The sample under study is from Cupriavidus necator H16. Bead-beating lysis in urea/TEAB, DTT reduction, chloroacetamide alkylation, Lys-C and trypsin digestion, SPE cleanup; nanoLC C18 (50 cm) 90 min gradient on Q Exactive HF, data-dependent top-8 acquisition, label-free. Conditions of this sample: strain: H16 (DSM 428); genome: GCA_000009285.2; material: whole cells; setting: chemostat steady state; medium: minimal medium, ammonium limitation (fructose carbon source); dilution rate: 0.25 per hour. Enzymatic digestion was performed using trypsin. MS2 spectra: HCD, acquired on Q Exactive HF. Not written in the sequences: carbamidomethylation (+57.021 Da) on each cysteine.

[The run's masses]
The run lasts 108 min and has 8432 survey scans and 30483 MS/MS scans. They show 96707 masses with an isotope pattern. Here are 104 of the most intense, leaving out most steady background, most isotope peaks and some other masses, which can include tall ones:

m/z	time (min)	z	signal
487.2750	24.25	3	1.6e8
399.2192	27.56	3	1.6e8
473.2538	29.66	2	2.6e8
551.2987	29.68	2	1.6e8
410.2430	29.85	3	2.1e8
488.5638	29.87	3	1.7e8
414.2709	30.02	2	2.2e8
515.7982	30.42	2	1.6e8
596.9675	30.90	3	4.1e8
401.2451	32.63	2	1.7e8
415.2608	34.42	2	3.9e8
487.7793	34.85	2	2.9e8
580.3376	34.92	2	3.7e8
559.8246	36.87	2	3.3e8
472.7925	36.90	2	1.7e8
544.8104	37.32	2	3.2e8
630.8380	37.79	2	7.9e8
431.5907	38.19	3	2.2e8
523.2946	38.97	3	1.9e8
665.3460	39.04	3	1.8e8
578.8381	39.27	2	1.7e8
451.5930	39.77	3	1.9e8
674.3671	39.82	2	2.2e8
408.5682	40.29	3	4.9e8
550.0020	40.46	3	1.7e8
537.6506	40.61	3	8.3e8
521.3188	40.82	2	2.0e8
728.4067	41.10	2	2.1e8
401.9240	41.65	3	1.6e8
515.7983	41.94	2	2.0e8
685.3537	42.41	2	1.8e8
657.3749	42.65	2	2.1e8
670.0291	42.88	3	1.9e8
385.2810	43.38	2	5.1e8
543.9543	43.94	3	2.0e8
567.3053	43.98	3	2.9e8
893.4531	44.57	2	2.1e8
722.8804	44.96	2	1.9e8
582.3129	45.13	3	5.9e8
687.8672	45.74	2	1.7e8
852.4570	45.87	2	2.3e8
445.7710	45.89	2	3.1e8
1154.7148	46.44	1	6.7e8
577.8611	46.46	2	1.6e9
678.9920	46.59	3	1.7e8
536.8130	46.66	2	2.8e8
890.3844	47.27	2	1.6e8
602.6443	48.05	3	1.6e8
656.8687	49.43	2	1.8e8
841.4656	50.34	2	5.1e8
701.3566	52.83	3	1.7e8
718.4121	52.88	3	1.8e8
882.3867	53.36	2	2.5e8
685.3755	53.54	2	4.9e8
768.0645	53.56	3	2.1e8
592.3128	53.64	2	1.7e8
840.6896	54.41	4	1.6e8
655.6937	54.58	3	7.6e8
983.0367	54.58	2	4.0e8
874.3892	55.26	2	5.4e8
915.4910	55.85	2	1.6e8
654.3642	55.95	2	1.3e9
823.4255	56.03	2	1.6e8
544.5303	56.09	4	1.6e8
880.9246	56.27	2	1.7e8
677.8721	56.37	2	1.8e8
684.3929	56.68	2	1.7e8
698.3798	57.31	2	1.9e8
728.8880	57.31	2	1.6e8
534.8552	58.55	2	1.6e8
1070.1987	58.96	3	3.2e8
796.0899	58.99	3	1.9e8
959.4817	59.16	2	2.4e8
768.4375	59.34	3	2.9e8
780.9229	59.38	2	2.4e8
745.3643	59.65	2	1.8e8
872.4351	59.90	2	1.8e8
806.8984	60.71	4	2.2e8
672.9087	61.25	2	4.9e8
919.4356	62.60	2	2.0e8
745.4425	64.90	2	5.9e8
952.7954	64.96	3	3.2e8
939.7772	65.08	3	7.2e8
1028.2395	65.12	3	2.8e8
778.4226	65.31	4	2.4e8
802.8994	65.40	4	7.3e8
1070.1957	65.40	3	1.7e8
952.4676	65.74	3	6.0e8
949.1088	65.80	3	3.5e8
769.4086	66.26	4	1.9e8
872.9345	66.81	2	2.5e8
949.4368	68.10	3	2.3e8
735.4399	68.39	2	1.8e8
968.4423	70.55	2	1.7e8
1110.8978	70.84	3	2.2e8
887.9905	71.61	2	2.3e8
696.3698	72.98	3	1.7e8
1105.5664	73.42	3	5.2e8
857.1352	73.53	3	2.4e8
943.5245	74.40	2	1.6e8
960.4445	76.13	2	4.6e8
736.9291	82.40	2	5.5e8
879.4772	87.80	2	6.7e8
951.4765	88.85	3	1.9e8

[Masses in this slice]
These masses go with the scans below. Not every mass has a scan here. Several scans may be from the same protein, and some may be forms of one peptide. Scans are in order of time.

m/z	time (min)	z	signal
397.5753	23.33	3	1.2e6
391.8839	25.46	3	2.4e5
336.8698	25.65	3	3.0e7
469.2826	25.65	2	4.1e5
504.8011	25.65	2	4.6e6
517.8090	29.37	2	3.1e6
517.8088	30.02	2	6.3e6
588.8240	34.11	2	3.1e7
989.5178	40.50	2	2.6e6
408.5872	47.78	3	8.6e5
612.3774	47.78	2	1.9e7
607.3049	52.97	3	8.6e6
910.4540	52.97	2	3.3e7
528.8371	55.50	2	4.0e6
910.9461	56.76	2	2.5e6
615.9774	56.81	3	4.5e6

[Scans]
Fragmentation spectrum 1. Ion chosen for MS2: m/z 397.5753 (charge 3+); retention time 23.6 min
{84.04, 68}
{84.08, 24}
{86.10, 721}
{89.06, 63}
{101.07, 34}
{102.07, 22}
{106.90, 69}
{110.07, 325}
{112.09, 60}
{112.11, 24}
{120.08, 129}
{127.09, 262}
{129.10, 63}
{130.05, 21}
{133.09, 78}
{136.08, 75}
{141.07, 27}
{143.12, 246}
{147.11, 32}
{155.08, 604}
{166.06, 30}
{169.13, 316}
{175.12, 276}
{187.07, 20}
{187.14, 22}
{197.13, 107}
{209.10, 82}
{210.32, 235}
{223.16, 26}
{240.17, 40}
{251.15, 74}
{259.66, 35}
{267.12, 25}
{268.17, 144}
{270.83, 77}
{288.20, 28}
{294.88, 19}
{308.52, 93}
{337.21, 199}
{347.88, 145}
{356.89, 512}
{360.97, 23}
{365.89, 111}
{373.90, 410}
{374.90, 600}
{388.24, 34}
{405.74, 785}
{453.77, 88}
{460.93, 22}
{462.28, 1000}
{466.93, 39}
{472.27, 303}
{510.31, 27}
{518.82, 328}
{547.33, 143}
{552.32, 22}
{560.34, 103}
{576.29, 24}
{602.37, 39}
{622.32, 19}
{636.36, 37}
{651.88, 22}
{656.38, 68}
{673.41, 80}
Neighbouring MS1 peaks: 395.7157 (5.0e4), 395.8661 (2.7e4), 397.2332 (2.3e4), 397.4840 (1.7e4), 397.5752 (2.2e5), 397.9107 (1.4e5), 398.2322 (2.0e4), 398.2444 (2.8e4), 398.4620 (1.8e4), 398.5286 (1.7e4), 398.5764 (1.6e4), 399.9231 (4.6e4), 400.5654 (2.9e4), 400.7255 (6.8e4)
Proposed peptide: (+26)-AGIIHATIGRR
Estimated confidence: fair, 80%
Runners-up: none found
Fragment annotation:
86.10	immonium L/I
110.07	immonium H
112.09	immonium R-17
127.09	a2
155.08	b2
175.12	y1
209.10	HA internal
223.16	IH-28 internal
240.17	a3
251.15	IH internal
259.66	b5^2
268.17	b3
308.52	y8^3
337.21	y6^2
388.24	y3
405.74	y7^2
453.77	y8-17^2
462.28	y8^2
510.31	y9-17^2
518.82	y9^2
547.33	y10^2
602.37	y5
656.38	y6-17
673.41	y6

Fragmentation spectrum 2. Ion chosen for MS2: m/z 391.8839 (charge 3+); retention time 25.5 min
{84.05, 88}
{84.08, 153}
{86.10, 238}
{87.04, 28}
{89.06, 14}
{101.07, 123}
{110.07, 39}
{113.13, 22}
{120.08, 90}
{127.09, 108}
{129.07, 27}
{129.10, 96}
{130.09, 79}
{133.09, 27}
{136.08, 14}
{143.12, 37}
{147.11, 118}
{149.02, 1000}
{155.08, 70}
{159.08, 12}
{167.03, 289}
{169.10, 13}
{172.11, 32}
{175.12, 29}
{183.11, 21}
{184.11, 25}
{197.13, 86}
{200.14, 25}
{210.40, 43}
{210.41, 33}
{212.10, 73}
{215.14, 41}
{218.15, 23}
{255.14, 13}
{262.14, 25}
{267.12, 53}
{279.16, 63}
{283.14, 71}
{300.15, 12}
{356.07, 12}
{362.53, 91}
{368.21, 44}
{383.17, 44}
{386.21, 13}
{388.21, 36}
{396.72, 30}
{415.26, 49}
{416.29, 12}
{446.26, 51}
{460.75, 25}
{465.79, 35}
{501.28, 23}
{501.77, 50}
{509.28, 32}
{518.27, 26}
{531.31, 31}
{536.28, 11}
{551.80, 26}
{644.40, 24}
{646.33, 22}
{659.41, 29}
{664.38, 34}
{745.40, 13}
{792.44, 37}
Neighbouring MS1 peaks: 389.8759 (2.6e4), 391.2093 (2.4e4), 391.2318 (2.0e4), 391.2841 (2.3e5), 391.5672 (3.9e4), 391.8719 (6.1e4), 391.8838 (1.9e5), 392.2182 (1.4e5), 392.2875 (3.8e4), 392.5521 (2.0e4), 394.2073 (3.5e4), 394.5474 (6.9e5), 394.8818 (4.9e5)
Proposed peptide: (+26)-AGQVQFRVDK
Estimated confidence: fair, 65%
Runners-up: none found
Fragment annotation:
84.05	immonium Q-17
84.08	immonium K-17
101.07	immonium Q
120.08	immonium F
127.09	a2
129.10	y1-18
130.09	y1-17
147.11	y1
155.08	b2
255.14	a3
262.14	y2
283.14	b3
386.21	prec-17^3
388.21	y6-17^2
396.72	y6^2
446.26	y7^2
501.28	y8-18^2
501.77	y8-17^2
518.27	FRVD internal
664.38	y5
792.44	y6

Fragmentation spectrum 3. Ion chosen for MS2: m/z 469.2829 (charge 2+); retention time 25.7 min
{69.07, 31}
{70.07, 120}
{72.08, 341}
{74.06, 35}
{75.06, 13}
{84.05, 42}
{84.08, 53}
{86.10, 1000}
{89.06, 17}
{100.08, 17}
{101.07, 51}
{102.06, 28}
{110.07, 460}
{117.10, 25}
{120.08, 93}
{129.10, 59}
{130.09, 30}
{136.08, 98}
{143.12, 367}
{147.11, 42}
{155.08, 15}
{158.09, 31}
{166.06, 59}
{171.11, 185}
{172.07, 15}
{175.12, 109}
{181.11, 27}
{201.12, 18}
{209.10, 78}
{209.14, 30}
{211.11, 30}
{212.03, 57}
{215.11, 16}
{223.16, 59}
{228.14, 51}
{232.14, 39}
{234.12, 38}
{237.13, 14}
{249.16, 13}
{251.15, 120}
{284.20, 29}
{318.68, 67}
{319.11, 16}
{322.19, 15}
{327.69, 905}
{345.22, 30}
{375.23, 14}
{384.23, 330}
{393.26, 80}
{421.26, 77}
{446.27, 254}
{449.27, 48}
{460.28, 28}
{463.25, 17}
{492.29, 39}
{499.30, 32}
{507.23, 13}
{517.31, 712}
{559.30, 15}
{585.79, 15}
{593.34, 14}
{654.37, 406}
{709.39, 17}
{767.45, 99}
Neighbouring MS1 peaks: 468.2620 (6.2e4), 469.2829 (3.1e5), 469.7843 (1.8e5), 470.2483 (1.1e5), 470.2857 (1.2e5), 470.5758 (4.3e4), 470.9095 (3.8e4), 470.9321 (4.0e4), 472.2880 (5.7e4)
Proposed peptide: GIIHATIGR
Estimated confidence: firm, 99%
Runners-up: none found
Fragment annotation:
74.06	immonium T
86.10	immonium L/I
110.07	immonium H
143.12	a2
158.09	y1-17
171.11	b2
175.12	y1
181.11	HA-28 internal
209.10	HA internal
215.11	y2-17
223.16	IH-28 internal
232.14	y2
251.15	IH internal
284.20	b3
318.68	y6-18^2
322.19	IHA internal
327.69	y6^2
345.22	y3
375.23	y7-18^2
384.23	y7^2
393.26	a4
421.26	b4
446.27	y4
460.28	prec-18^2
492.29	b5
499.30	y5-18
517.31	y5
593.34	b6
654.37	y6
767.45	y7

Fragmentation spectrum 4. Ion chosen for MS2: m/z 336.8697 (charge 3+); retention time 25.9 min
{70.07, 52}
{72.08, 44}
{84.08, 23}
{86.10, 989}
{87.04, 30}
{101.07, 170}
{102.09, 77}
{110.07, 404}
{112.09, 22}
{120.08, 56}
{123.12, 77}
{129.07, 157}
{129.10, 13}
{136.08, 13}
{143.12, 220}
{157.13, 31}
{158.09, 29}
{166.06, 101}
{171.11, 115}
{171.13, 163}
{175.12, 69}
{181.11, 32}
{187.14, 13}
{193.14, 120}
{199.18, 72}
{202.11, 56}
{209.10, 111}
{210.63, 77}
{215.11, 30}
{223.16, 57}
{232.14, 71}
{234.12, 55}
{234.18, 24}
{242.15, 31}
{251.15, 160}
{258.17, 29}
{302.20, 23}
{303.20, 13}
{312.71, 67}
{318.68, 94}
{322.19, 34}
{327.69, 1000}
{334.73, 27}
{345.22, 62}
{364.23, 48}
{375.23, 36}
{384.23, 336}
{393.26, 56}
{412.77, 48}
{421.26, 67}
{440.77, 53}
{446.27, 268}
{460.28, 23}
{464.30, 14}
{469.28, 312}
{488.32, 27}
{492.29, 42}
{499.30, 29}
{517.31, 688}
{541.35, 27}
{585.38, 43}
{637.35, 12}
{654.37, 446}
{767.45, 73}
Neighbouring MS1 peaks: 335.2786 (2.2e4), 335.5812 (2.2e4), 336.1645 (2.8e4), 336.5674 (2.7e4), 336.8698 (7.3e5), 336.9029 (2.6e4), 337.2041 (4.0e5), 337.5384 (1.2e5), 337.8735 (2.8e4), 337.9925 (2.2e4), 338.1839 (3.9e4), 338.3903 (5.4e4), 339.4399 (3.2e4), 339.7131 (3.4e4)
Compared with scan 3, the neutral mass is about 71.04 Da heavier. The two peak together, so the shorter may have broken off the longer in the ion source. The peaks in common include that scan's y2, y3, y4, y5, y6, y6^2, y7 and y7^2. Moved by the same mass: that scan's b2 to 242.15 (b3 here), b4 to 492.29 (b5 here).
Proposed peptide: AGIIHATIGR
Estimated confidence: firm, 99%
Runners-up: none found
Fragment annotation:
86.10	immonium L/I
101.07	a2
110.07	immonium H
112.09	immonium R-17
129.07	b2
143.12	GI-28 internal
158.09	y1-17
171.11	GI internal
175.12	y1
181.11	HA-28 internal
209.10	HA internal
215.11	y2-17
223.16	IH-28 internal
232.14	y2
242.15	b3
251.15	IH internal
318.68	y6-18^2
322.19	IHA internal
327.69	y6^2
345.22	y3
364.23	IIH internal
375.23	y7-18^2
384.23	y7^2
421.26	GIIH internal
440.77	y8^2
446.27	y4
460.28	y9-18^2
464.30	a5
469.28	y9^2
492.29	b5
499.30	y5-18
517.31	y5
637.35	y6-17
654.37	y6
767.45	y7

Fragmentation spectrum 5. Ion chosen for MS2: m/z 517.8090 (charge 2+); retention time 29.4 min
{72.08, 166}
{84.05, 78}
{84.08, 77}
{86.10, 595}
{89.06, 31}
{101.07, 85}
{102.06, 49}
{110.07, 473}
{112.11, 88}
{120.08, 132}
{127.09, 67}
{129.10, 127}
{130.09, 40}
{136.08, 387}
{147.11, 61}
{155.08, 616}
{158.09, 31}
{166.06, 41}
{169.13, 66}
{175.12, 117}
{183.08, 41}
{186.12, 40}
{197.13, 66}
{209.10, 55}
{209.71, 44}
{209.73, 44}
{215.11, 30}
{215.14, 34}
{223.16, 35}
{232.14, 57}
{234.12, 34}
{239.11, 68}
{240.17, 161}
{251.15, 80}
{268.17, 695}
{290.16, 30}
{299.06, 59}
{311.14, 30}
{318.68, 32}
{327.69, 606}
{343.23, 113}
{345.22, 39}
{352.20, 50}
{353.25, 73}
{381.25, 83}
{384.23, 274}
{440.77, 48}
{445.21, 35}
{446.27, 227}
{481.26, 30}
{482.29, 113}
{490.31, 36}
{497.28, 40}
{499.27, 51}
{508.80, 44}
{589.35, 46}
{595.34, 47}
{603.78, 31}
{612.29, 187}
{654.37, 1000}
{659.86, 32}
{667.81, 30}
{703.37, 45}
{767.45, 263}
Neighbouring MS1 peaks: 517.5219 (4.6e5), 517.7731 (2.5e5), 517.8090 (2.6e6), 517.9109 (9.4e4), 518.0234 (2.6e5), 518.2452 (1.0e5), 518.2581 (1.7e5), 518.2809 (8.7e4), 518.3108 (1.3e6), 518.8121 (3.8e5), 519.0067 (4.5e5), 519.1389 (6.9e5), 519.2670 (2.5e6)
Relative to scan 4, this peptide measures about 26.02 Da heavier. Shared peaks include scan 4's y2, y3, y4, y6, y6^2, y7, y7^2 and y8^2. Shifted by that mass: scan 4's b2 to 155.08, b3 to 268.17.
Proposed peptide: (+26)-AGIIHATIGR
Estimated confidence: fair, 75%
Runners-up: none found
Fragment annotation:
86.10	immonium L/I
110.07	immonium H
127.09	a2
155.08	b2
158.09	y1-17
175.12	y1
197.13	TI-18 internal
209.10	HA internal
215.11	y2-17
215.14	TI internal
223.16	IH-28 internal
232.14	y2
240.17	a3
251.15	IH internal
268.17	b3
318.68	y6-18^2
327.69	y6^2
345.22	y3
353.25	a4
381.25	b4
384.23	y7^2
440.77	y8^2
446.27	y4
508.80	prec-18^2
589.35	b6
654.37	y6
767.45	y7

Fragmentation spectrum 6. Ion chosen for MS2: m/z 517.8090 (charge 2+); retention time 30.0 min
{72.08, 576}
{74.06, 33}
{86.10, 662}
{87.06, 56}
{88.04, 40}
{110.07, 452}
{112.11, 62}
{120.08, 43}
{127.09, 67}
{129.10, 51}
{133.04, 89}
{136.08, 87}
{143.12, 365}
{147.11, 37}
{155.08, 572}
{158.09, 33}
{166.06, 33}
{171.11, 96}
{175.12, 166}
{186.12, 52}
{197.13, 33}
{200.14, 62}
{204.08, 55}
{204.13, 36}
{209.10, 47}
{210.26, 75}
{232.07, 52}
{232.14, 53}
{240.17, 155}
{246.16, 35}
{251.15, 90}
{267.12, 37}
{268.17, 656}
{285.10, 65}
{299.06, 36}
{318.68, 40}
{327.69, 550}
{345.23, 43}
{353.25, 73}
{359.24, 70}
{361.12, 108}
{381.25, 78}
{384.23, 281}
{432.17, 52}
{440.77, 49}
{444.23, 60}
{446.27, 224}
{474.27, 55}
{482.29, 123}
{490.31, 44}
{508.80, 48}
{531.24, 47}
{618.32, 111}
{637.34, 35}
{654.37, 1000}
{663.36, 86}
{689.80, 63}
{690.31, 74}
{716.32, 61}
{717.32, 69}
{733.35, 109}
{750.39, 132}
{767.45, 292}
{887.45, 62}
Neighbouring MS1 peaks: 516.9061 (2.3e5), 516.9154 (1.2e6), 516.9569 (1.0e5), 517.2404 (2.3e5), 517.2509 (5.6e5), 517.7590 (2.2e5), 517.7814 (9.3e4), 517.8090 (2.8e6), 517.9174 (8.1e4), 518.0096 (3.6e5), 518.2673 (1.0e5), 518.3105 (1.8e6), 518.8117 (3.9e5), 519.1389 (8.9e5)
Compared with scan 4, the neutral mass is about 26.02 Da heavier. Recurring here: that scan's y2, y3, y4, y6, y6^2, y7, y7^2 and y8^2. Shifted by that mass: scan 4's b2 to 155.08, b3 to 268.17.
Proposed peptide: (+26)-AGIIHATIGR
Estimated confidence: fair, 65%
Runners-up: none found
Fragment annotation:
74.06	immonium T
86.10	immonium L/I
110.07	immonium H
127.09	a2
143.12	GI-28 internal
155.08	b2
158.09	y1-17
171.11	GI internal
175.12	y1
209.10	HA internal
232.14	y2
240.17	a3
251.15	IH internal
268.17	b3
318.68	y6-18^2
327.69	y6^2
345.23	y3
353.25	a4
381.25	b4
384.23	y7^2
440.77	y8^2
446.27	y4
508.80	prec-18^2
637.34	y6-17
654.37	y6
767.45	y7

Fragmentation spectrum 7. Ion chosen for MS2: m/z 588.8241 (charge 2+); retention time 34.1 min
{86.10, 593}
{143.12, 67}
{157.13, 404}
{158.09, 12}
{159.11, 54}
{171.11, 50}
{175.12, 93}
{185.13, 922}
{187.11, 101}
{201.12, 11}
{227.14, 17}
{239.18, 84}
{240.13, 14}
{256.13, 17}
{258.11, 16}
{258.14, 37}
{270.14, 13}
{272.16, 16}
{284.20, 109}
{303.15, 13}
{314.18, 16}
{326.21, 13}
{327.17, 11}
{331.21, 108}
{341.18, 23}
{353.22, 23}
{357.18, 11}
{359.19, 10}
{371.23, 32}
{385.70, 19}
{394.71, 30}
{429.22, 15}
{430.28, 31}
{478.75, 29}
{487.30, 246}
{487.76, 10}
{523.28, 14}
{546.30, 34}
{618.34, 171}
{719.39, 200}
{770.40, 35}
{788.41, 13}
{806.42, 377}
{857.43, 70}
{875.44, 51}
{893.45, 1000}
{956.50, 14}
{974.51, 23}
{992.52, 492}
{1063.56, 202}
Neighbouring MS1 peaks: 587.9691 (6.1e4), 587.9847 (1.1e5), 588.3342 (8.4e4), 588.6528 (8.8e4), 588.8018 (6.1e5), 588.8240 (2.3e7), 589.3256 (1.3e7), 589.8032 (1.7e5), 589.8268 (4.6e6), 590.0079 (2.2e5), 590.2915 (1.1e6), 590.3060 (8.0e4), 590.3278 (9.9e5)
Proposed peptide: IAVSSTMGVGVR
Estimated confidence: firm, 99%
Runners-up: none found
Fragment annotation:
86.10	immonium L/I
143.12	AV-28 internal
157.13	a2
158.09	y1-17
159.11	VS-28 internal
171.11	AV internal
175.12	y1
185.13	b2
187.11	VS internal
240.13	AVS-18 internal
258.14	AVS internal
284.20	b3
314.18	y3-17
331.21	y3
353.22	b4-18
371.23	b4
394.71	y8-18^2
430.28	y4
487.30	y5
487.76	y10-18^2
618.34	y6
719.39	y7
788.41	y8-18
806.42	y8
875.44	y9-18
893.45	y9
974.51	y10-18
992.52	y10
1063.56	y11

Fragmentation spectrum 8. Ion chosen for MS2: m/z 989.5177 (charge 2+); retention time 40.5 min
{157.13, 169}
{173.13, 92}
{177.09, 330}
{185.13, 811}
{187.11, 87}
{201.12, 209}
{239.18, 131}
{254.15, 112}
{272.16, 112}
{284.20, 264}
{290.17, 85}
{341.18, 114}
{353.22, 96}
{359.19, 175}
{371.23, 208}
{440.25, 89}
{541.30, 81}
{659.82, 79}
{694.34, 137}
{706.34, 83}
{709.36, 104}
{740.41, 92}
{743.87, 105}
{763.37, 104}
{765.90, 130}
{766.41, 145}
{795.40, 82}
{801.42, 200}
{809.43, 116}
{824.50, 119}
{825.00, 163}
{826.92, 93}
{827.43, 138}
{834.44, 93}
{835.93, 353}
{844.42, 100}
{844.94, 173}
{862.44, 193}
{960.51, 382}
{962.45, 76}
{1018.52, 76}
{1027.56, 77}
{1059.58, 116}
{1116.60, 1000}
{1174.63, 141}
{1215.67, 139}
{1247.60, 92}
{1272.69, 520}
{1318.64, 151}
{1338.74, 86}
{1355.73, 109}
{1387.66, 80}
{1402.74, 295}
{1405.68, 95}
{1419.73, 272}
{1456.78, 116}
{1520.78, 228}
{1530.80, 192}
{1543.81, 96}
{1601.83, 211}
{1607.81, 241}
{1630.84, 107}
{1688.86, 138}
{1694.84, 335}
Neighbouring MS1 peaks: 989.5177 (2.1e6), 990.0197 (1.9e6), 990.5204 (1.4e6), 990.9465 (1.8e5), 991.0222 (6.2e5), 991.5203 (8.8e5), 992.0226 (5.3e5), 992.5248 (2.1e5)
Against scan 7, the neutral mass is about 801.39 Da heavier. Shared peaks include that scan's b2, b3 and b4. Shifted by that mass: that scan's y6 to 1419.73 (y14 here), y7 to 1520.78 (y15 here), y8 to 1607.81 (y16 here), y9 to 1694.84 (y17 here).
Proposed peptide: IAVSSTM(ox)GVGVRVEQASLSA
Estimated confidence: firm, 99%
Runners-up: none found
Fragment annotation:
157.13	a2
173.13	SL-28 internal
177.09	y2
185.13	b2
187.11	VS internal
201.12	SL internal
272.16	y3-18
284.20	b3
290.17	y3
353.22	b4-18
359.19	y4-18
371.23	b4
440.25	b5-18
541.30	b6-18
706.34	b7
763.37	b8
765.90	b15^2
766.41	b15^2 iso1
795.40	y16-18^2
801.42	b16^2
834.44	a9
835.93	b17-18^2
844.42	b9-18
844.94	b17^2
862.44	b9
960.51	y9
1018.52	b11
1059.58	y10
1116.60	y11
1174.63	b12
1215.67	y12
1272.69	y13
1338.74	b14-64
1355.73	y14-64
1402.74	b14
1419.73	y14
1456.78	y15-64
1520.78	y15
1530.80	b15
1543.81	y16-64
1601.83	b16
1607.81	y16
1630.84	y17-64
1688.86	b17
1694.84	y17

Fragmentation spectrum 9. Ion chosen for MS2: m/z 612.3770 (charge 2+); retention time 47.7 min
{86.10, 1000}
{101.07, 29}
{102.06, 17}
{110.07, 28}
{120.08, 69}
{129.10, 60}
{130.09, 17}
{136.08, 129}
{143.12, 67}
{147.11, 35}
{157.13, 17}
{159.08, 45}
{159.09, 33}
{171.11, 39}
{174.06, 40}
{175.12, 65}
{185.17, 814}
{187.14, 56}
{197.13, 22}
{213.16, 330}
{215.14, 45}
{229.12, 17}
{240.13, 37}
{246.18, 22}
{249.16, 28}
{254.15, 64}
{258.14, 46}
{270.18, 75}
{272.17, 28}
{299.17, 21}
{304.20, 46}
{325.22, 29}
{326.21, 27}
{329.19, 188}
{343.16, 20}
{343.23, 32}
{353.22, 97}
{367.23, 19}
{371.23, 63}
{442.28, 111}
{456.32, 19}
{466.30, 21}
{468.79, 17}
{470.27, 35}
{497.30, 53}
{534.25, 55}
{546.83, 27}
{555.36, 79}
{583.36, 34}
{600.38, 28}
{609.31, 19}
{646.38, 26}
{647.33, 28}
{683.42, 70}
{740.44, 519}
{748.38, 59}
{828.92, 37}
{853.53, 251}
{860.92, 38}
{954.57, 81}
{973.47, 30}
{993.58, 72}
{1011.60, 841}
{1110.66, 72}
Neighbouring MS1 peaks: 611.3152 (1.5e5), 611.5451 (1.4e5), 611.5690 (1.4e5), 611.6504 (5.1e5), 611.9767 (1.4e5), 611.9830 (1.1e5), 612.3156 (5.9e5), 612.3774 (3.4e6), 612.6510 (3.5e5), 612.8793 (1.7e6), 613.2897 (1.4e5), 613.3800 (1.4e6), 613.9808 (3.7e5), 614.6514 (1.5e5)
Proposed peptide: IVGTLGQILGPR
Estimated confidence: firm, 99%
Runners-up: none found
Fragment annotation:
86.10	immonium L/I
101.07	immonium Q
143.12	LG-28 internal
159.08	GT internal
171.11	LG internal
175.12	y1
185.17	a2
187.14	TL-28 internal
197.13	TL-18 internal
213.16	b2
215.14	TL internal
240.13	VGT-18 internal
258.14	VGT internal
270.18	b3
272.17	y2
299.17	LGQ internal
329.19	y3
343.23	a4
353.22	b4-18
371.23	b4
442.28	y4
466.30	b5-18
468.79	y9-18^2
497.30	y10-18^2
546.83	y11-18^2
555.36	y5
683.42	y6
740.44	y7
853.53	y8
954.57	y9
993.58	y10-18
1011.60	y10
1110.66	y11

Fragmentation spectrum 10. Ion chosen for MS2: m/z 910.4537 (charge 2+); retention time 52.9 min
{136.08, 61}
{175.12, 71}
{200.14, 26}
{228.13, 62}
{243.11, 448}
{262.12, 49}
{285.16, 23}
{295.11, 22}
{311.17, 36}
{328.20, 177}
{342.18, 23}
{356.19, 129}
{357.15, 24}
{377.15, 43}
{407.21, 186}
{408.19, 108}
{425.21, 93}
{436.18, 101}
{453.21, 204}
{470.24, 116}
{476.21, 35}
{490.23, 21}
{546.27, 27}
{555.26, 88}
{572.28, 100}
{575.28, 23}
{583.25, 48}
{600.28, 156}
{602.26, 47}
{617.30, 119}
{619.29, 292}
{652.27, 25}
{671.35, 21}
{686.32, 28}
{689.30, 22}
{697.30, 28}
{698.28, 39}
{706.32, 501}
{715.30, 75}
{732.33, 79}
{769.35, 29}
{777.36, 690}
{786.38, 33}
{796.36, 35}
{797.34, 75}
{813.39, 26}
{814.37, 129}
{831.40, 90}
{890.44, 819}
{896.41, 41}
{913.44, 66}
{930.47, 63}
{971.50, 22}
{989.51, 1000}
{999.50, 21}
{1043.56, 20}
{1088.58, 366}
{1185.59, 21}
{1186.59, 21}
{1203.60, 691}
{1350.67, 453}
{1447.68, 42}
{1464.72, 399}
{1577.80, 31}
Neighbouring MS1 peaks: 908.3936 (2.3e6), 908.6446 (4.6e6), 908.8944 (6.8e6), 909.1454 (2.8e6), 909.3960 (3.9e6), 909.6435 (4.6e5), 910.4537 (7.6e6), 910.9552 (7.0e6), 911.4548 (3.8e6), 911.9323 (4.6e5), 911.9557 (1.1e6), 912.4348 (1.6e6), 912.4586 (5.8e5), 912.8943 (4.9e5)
Proposed peptide: AGNLNFDVVIASPDTMR
Estimated confidence: firm, 99%
Runners-up: none found
Fragment annotation:
175.12	y1
200.14	NL-28 internal
228.13	NL internal
243.11	b3
262.12	NF internal
285.16	GNL internal
328.20	a4
342.18	NLN internal
356.19	b4
377.15	NFD internal
407.21	y3
453.21	b5-17
470.24	b5
476.21	NFDV internal
490.23	LNFD internal
600.28	b6-17
602.26	y5-17
617.30	b6
619.29	y5
689.30	y6-17
706.32	y6
715.30	b7-17
732.33	b7
777.36	y7
813.39	b8-18
814.37	b8-17
831.40	b8
890.44	y8
913.44	b9-17
930.47	b9
971.50	y9-18
989.51	y9
1043.56	b10
1088.58	y10
1185.59	y11-18
1186.59	y11-17
1203.60	y11
1350.67	y12
1447.68	y13-17
1464.72	y13
1577.80	y14

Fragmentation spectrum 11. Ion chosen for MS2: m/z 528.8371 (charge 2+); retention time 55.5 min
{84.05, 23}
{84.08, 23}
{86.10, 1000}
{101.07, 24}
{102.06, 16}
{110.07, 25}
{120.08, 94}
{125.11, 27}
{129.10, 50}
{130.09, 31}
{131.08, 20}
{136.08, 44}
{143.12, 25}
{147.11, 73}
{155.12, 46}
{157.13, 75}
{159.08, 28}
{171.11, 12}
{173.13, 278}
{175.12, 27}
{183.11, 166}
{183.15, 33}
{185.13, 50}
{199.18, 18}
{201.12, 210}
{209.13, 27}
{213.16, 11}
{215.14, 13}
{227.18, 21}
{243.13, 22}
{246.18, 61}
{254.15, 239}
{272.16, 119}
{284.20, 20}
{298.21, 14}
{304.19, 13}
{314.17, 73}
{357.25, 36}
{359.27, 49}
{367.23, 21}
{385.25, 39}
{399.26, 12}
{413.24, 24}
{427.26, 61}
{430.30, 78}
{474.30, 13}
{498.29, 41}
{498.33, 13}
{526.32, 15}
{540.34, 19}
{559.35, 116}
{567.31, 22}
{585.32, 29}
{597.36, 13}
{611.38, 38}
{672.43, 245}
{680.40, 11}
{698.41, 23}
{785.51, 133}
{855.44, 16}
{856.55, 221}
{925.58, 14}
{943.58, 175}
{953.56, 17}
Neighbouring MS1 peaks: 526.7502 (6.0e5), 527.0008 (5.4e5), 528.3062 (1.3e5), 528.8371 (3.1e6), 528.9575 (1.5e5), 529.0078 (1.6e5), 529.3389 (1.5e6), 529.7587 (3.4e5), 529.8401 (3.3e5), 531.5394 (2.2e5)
Proposed peptide: LSALLEALVK
Estimated confidence: firm, 99%
Runners-up: none found
Fragment annotation:
84.05	immonium E-18
84.08	immonium K-17
86.10	immonium L/I
102.06	immonium E
129.10	y1-18
130.09	y1-17
131.08	SA-28 internal
147.11	y1
157.13	AL-28 internal
159.08	SA internal
173.13	a2
183.11	b2-18
185.13	AL internal
199.18	LL-28 internal
201.12	b2
213.16	LV internal
215.14	LE-28 internal
227.18	LL internal
243.13	LE internal
246.18	y2
254.15	b3-18
272.16	b3
284.20	ALV internal
298.21	ALL internal
314.17	LEA internal
357.25	a4
359.27	y3
367.23	b4-18
385.25	b4
413.24	EALV internal
427.26	ALLE internal
430.30	y4
498.33	b5
559.35	y5
672.43	y6
680.40	b7-18
698.41	b7
785.51	y7
856.55	y8
925.58	y9-18
943.58	y9

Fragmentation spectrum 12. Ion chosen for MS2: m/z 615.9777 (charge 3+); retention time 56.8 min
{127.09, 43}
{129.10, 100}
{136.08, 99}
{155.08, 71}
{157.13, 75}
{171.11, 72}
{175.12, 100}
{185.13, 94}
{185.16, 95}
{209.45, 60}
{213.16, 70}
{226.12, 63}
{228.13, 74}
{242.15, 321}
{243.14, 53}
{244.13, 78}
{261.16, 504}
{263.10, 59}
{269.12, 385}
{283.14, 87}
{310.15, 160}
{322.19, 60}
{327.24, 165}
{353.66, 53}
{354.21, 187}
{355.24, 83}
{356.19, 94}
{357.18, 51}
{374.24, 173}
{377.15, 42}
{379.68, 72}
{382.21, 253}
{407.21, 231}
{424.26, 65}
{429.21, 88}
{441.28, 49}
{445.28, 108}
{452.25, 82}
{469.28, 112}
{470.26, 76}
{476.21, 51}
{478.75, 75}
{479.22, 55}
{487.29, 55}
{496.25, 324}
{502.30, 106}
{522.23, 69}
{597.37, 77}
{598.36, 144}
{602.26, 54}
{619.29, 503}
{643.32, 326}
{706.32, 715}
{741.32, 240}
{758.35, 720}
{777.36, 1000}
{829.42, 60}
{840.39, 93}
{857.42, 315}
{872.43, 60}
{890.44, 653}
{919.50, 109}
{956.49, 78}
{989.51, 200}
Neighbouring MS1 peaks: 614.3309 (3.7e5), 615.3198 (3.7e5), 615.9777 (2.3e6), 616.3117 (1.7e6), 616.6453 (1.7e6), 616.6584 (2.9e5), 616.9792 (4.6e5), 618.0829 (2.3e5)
Against scan 10, the neutral mass is about 26.02 Da heavier. The peaks in common include that scan's y1, y3, y5, y6, y7, y8 and y9. Shifted by that mass: scan 10's b3 to 269.12, b4 to 382.21, b5 to 496.25, b6 to 643.32, b7 to 758.35.
Proposed peptide: (+26)-AGNLNFDVVIASPDTMR
Estimated confidence: fair, 65%
Runners-up: none found
Fragment annotation:
127.09	a2
155.08	b2
157.13	IA-28 internal
175.12	y1
185.13	IA internal
185.16	VI-28 internal
213.16	VI internal
228.13	NL internal
263.10	FD internal
269.12	b3
310.15	y5^2
353.66	y6^2
354.21	a4
377.15	NFD internal
382.21	b4
407.21	y3
476.21	NFDV internal
479.22	b5-17
496.25	b5
522.23	y4
602.26	y5-17
619.29	y5
643.32	b6
706.32	y6
741.32	b7-17
758.35	b7
777.36	y7
829.42	a8
840.39	b8-17
857.42	b8
872.43	y8-18
890.44	y8
956.49	b9
989.51	y9

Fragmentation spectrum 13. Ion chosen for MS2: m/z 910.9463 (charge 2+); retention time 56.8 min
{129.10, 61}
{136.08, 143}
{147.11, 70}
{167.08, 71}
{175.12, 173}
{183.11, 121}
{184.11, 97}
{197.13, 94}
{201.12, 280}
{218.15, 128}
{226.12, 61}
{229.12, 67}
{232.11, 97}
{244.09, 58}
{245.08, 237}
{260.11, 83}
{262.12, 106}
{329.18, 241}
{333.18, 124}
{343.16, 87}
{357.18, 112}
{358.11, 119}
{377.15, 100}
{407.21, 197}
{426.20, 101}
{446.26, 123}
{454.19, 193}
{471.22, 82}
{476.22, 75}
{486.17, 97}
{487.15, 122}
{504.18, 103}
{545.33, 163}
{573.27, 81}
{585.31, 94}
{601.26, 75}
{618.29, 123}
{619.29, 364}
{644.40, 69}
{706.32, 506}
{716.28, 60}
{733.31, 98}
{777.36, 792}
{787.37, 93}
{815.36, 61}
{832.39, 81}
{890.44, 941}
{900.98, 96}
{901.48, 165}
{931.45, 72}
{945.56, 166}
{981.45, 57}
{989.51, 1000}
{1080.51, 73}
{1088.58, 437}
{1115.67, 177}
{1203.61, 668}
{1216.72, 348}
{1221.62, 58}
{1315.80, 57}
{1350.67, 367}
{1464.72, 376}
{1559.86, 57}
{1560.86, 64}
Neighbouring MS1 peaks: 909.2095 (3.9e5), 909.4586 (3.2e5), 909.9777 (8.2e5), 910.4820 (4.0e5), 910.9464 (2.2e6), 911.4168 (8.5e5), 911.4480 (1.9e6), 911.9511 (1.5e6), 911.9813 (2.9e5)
Compared with scan 10, this peptide measures about 0.99 Da heavier. Recurring here: scan 10's y6, y7, y8, y9, y10, y11, y12 and y13. Moved by the same mass: that scan's b3 to 244.09, b4 to 357.18, b5 to 471.22, b6 to 618.29, b7 to 733.31.
Proposed peptide: AGN(deam)LNFDVVIASPDTMR
Estimated confidence: good, 95%
Runners-up: none found
Fragment annotation:
175.12	y1
201.12	N(deam)L-28 internal
229.12	N(deam)L internal
244.09	b3
262.12	NF internal
329.18	a4
343.16	N(deam)LN internal
357.18	b4
377.15	NFD internal
407.21	y3
454.19	b5-17
471.22	b5
476.22	NFDV internal
601.26	b6-17
618.29	b6
619.29	y5
706.32	y6
733.31	b7
777.36	y7
815.36	b8-17
832.39	b8
890.44	y8
931.45	b9
989.51	y9
1088.58	y10
1203.61	y11
1350.67	y12
1464.72	y13

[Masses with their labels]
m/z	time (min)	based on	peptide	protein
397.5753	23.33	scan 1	(+26)-AGIIHATIGRR (uncertain)	rplA, if the peptide is right
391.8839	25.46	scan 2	(+26)-AGQVQFRVDK (uncertain)	rplA, if the peptide is right
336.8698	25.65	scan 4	AGIIHATIGR	rplA
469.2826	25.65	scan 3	GIIHATIGR	rplA
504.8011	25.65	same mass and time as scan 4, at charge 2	AGIIHATIGR	rplA
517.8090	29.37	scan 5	(+26)-AGIIHATIGR (uncertain)	rplA, if the peptide is right
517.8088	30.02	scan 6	(+26)-AGIIHATIGR (uncertain)	rplA, if the peptide is right
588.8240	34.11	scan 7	IAVSSTMGVGVR	rplA
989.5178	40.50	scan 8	IAVSSTM(ox)GVGVRVEQASLSA	rplA
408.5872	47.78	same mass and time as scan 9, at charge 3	IVGTLGQILGPR	rplA
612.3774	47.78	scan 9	IVGTLGQILGPR	rplA
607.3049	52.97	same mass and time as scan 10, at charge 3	AGNLNFDVVIASPDTMR	rplA
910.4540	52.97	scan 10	AGNLNFDVVIASPDTMR	rplA
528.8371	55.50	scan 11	LSALLEALVK	rplA
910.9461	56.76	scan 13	AGN(deam)LNFDVVIASPDTMR	rplA
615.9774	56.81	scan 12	(+26)-AGNLNFDVVIASPDTMR (uncertain)	rplA, if the peptide is right

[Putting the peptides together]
- Scans 3, 4, 7, 8, 9, 10, 11 and 13: 7 peptides of Large ribosomal subunit protein uL1 (rplA, Q0K603). These scans cover residues 106-134, 168-177, 189-198 and 212-231 of its 231 residues. Scans 1, 2, 5, 6 and 12 may belong here too.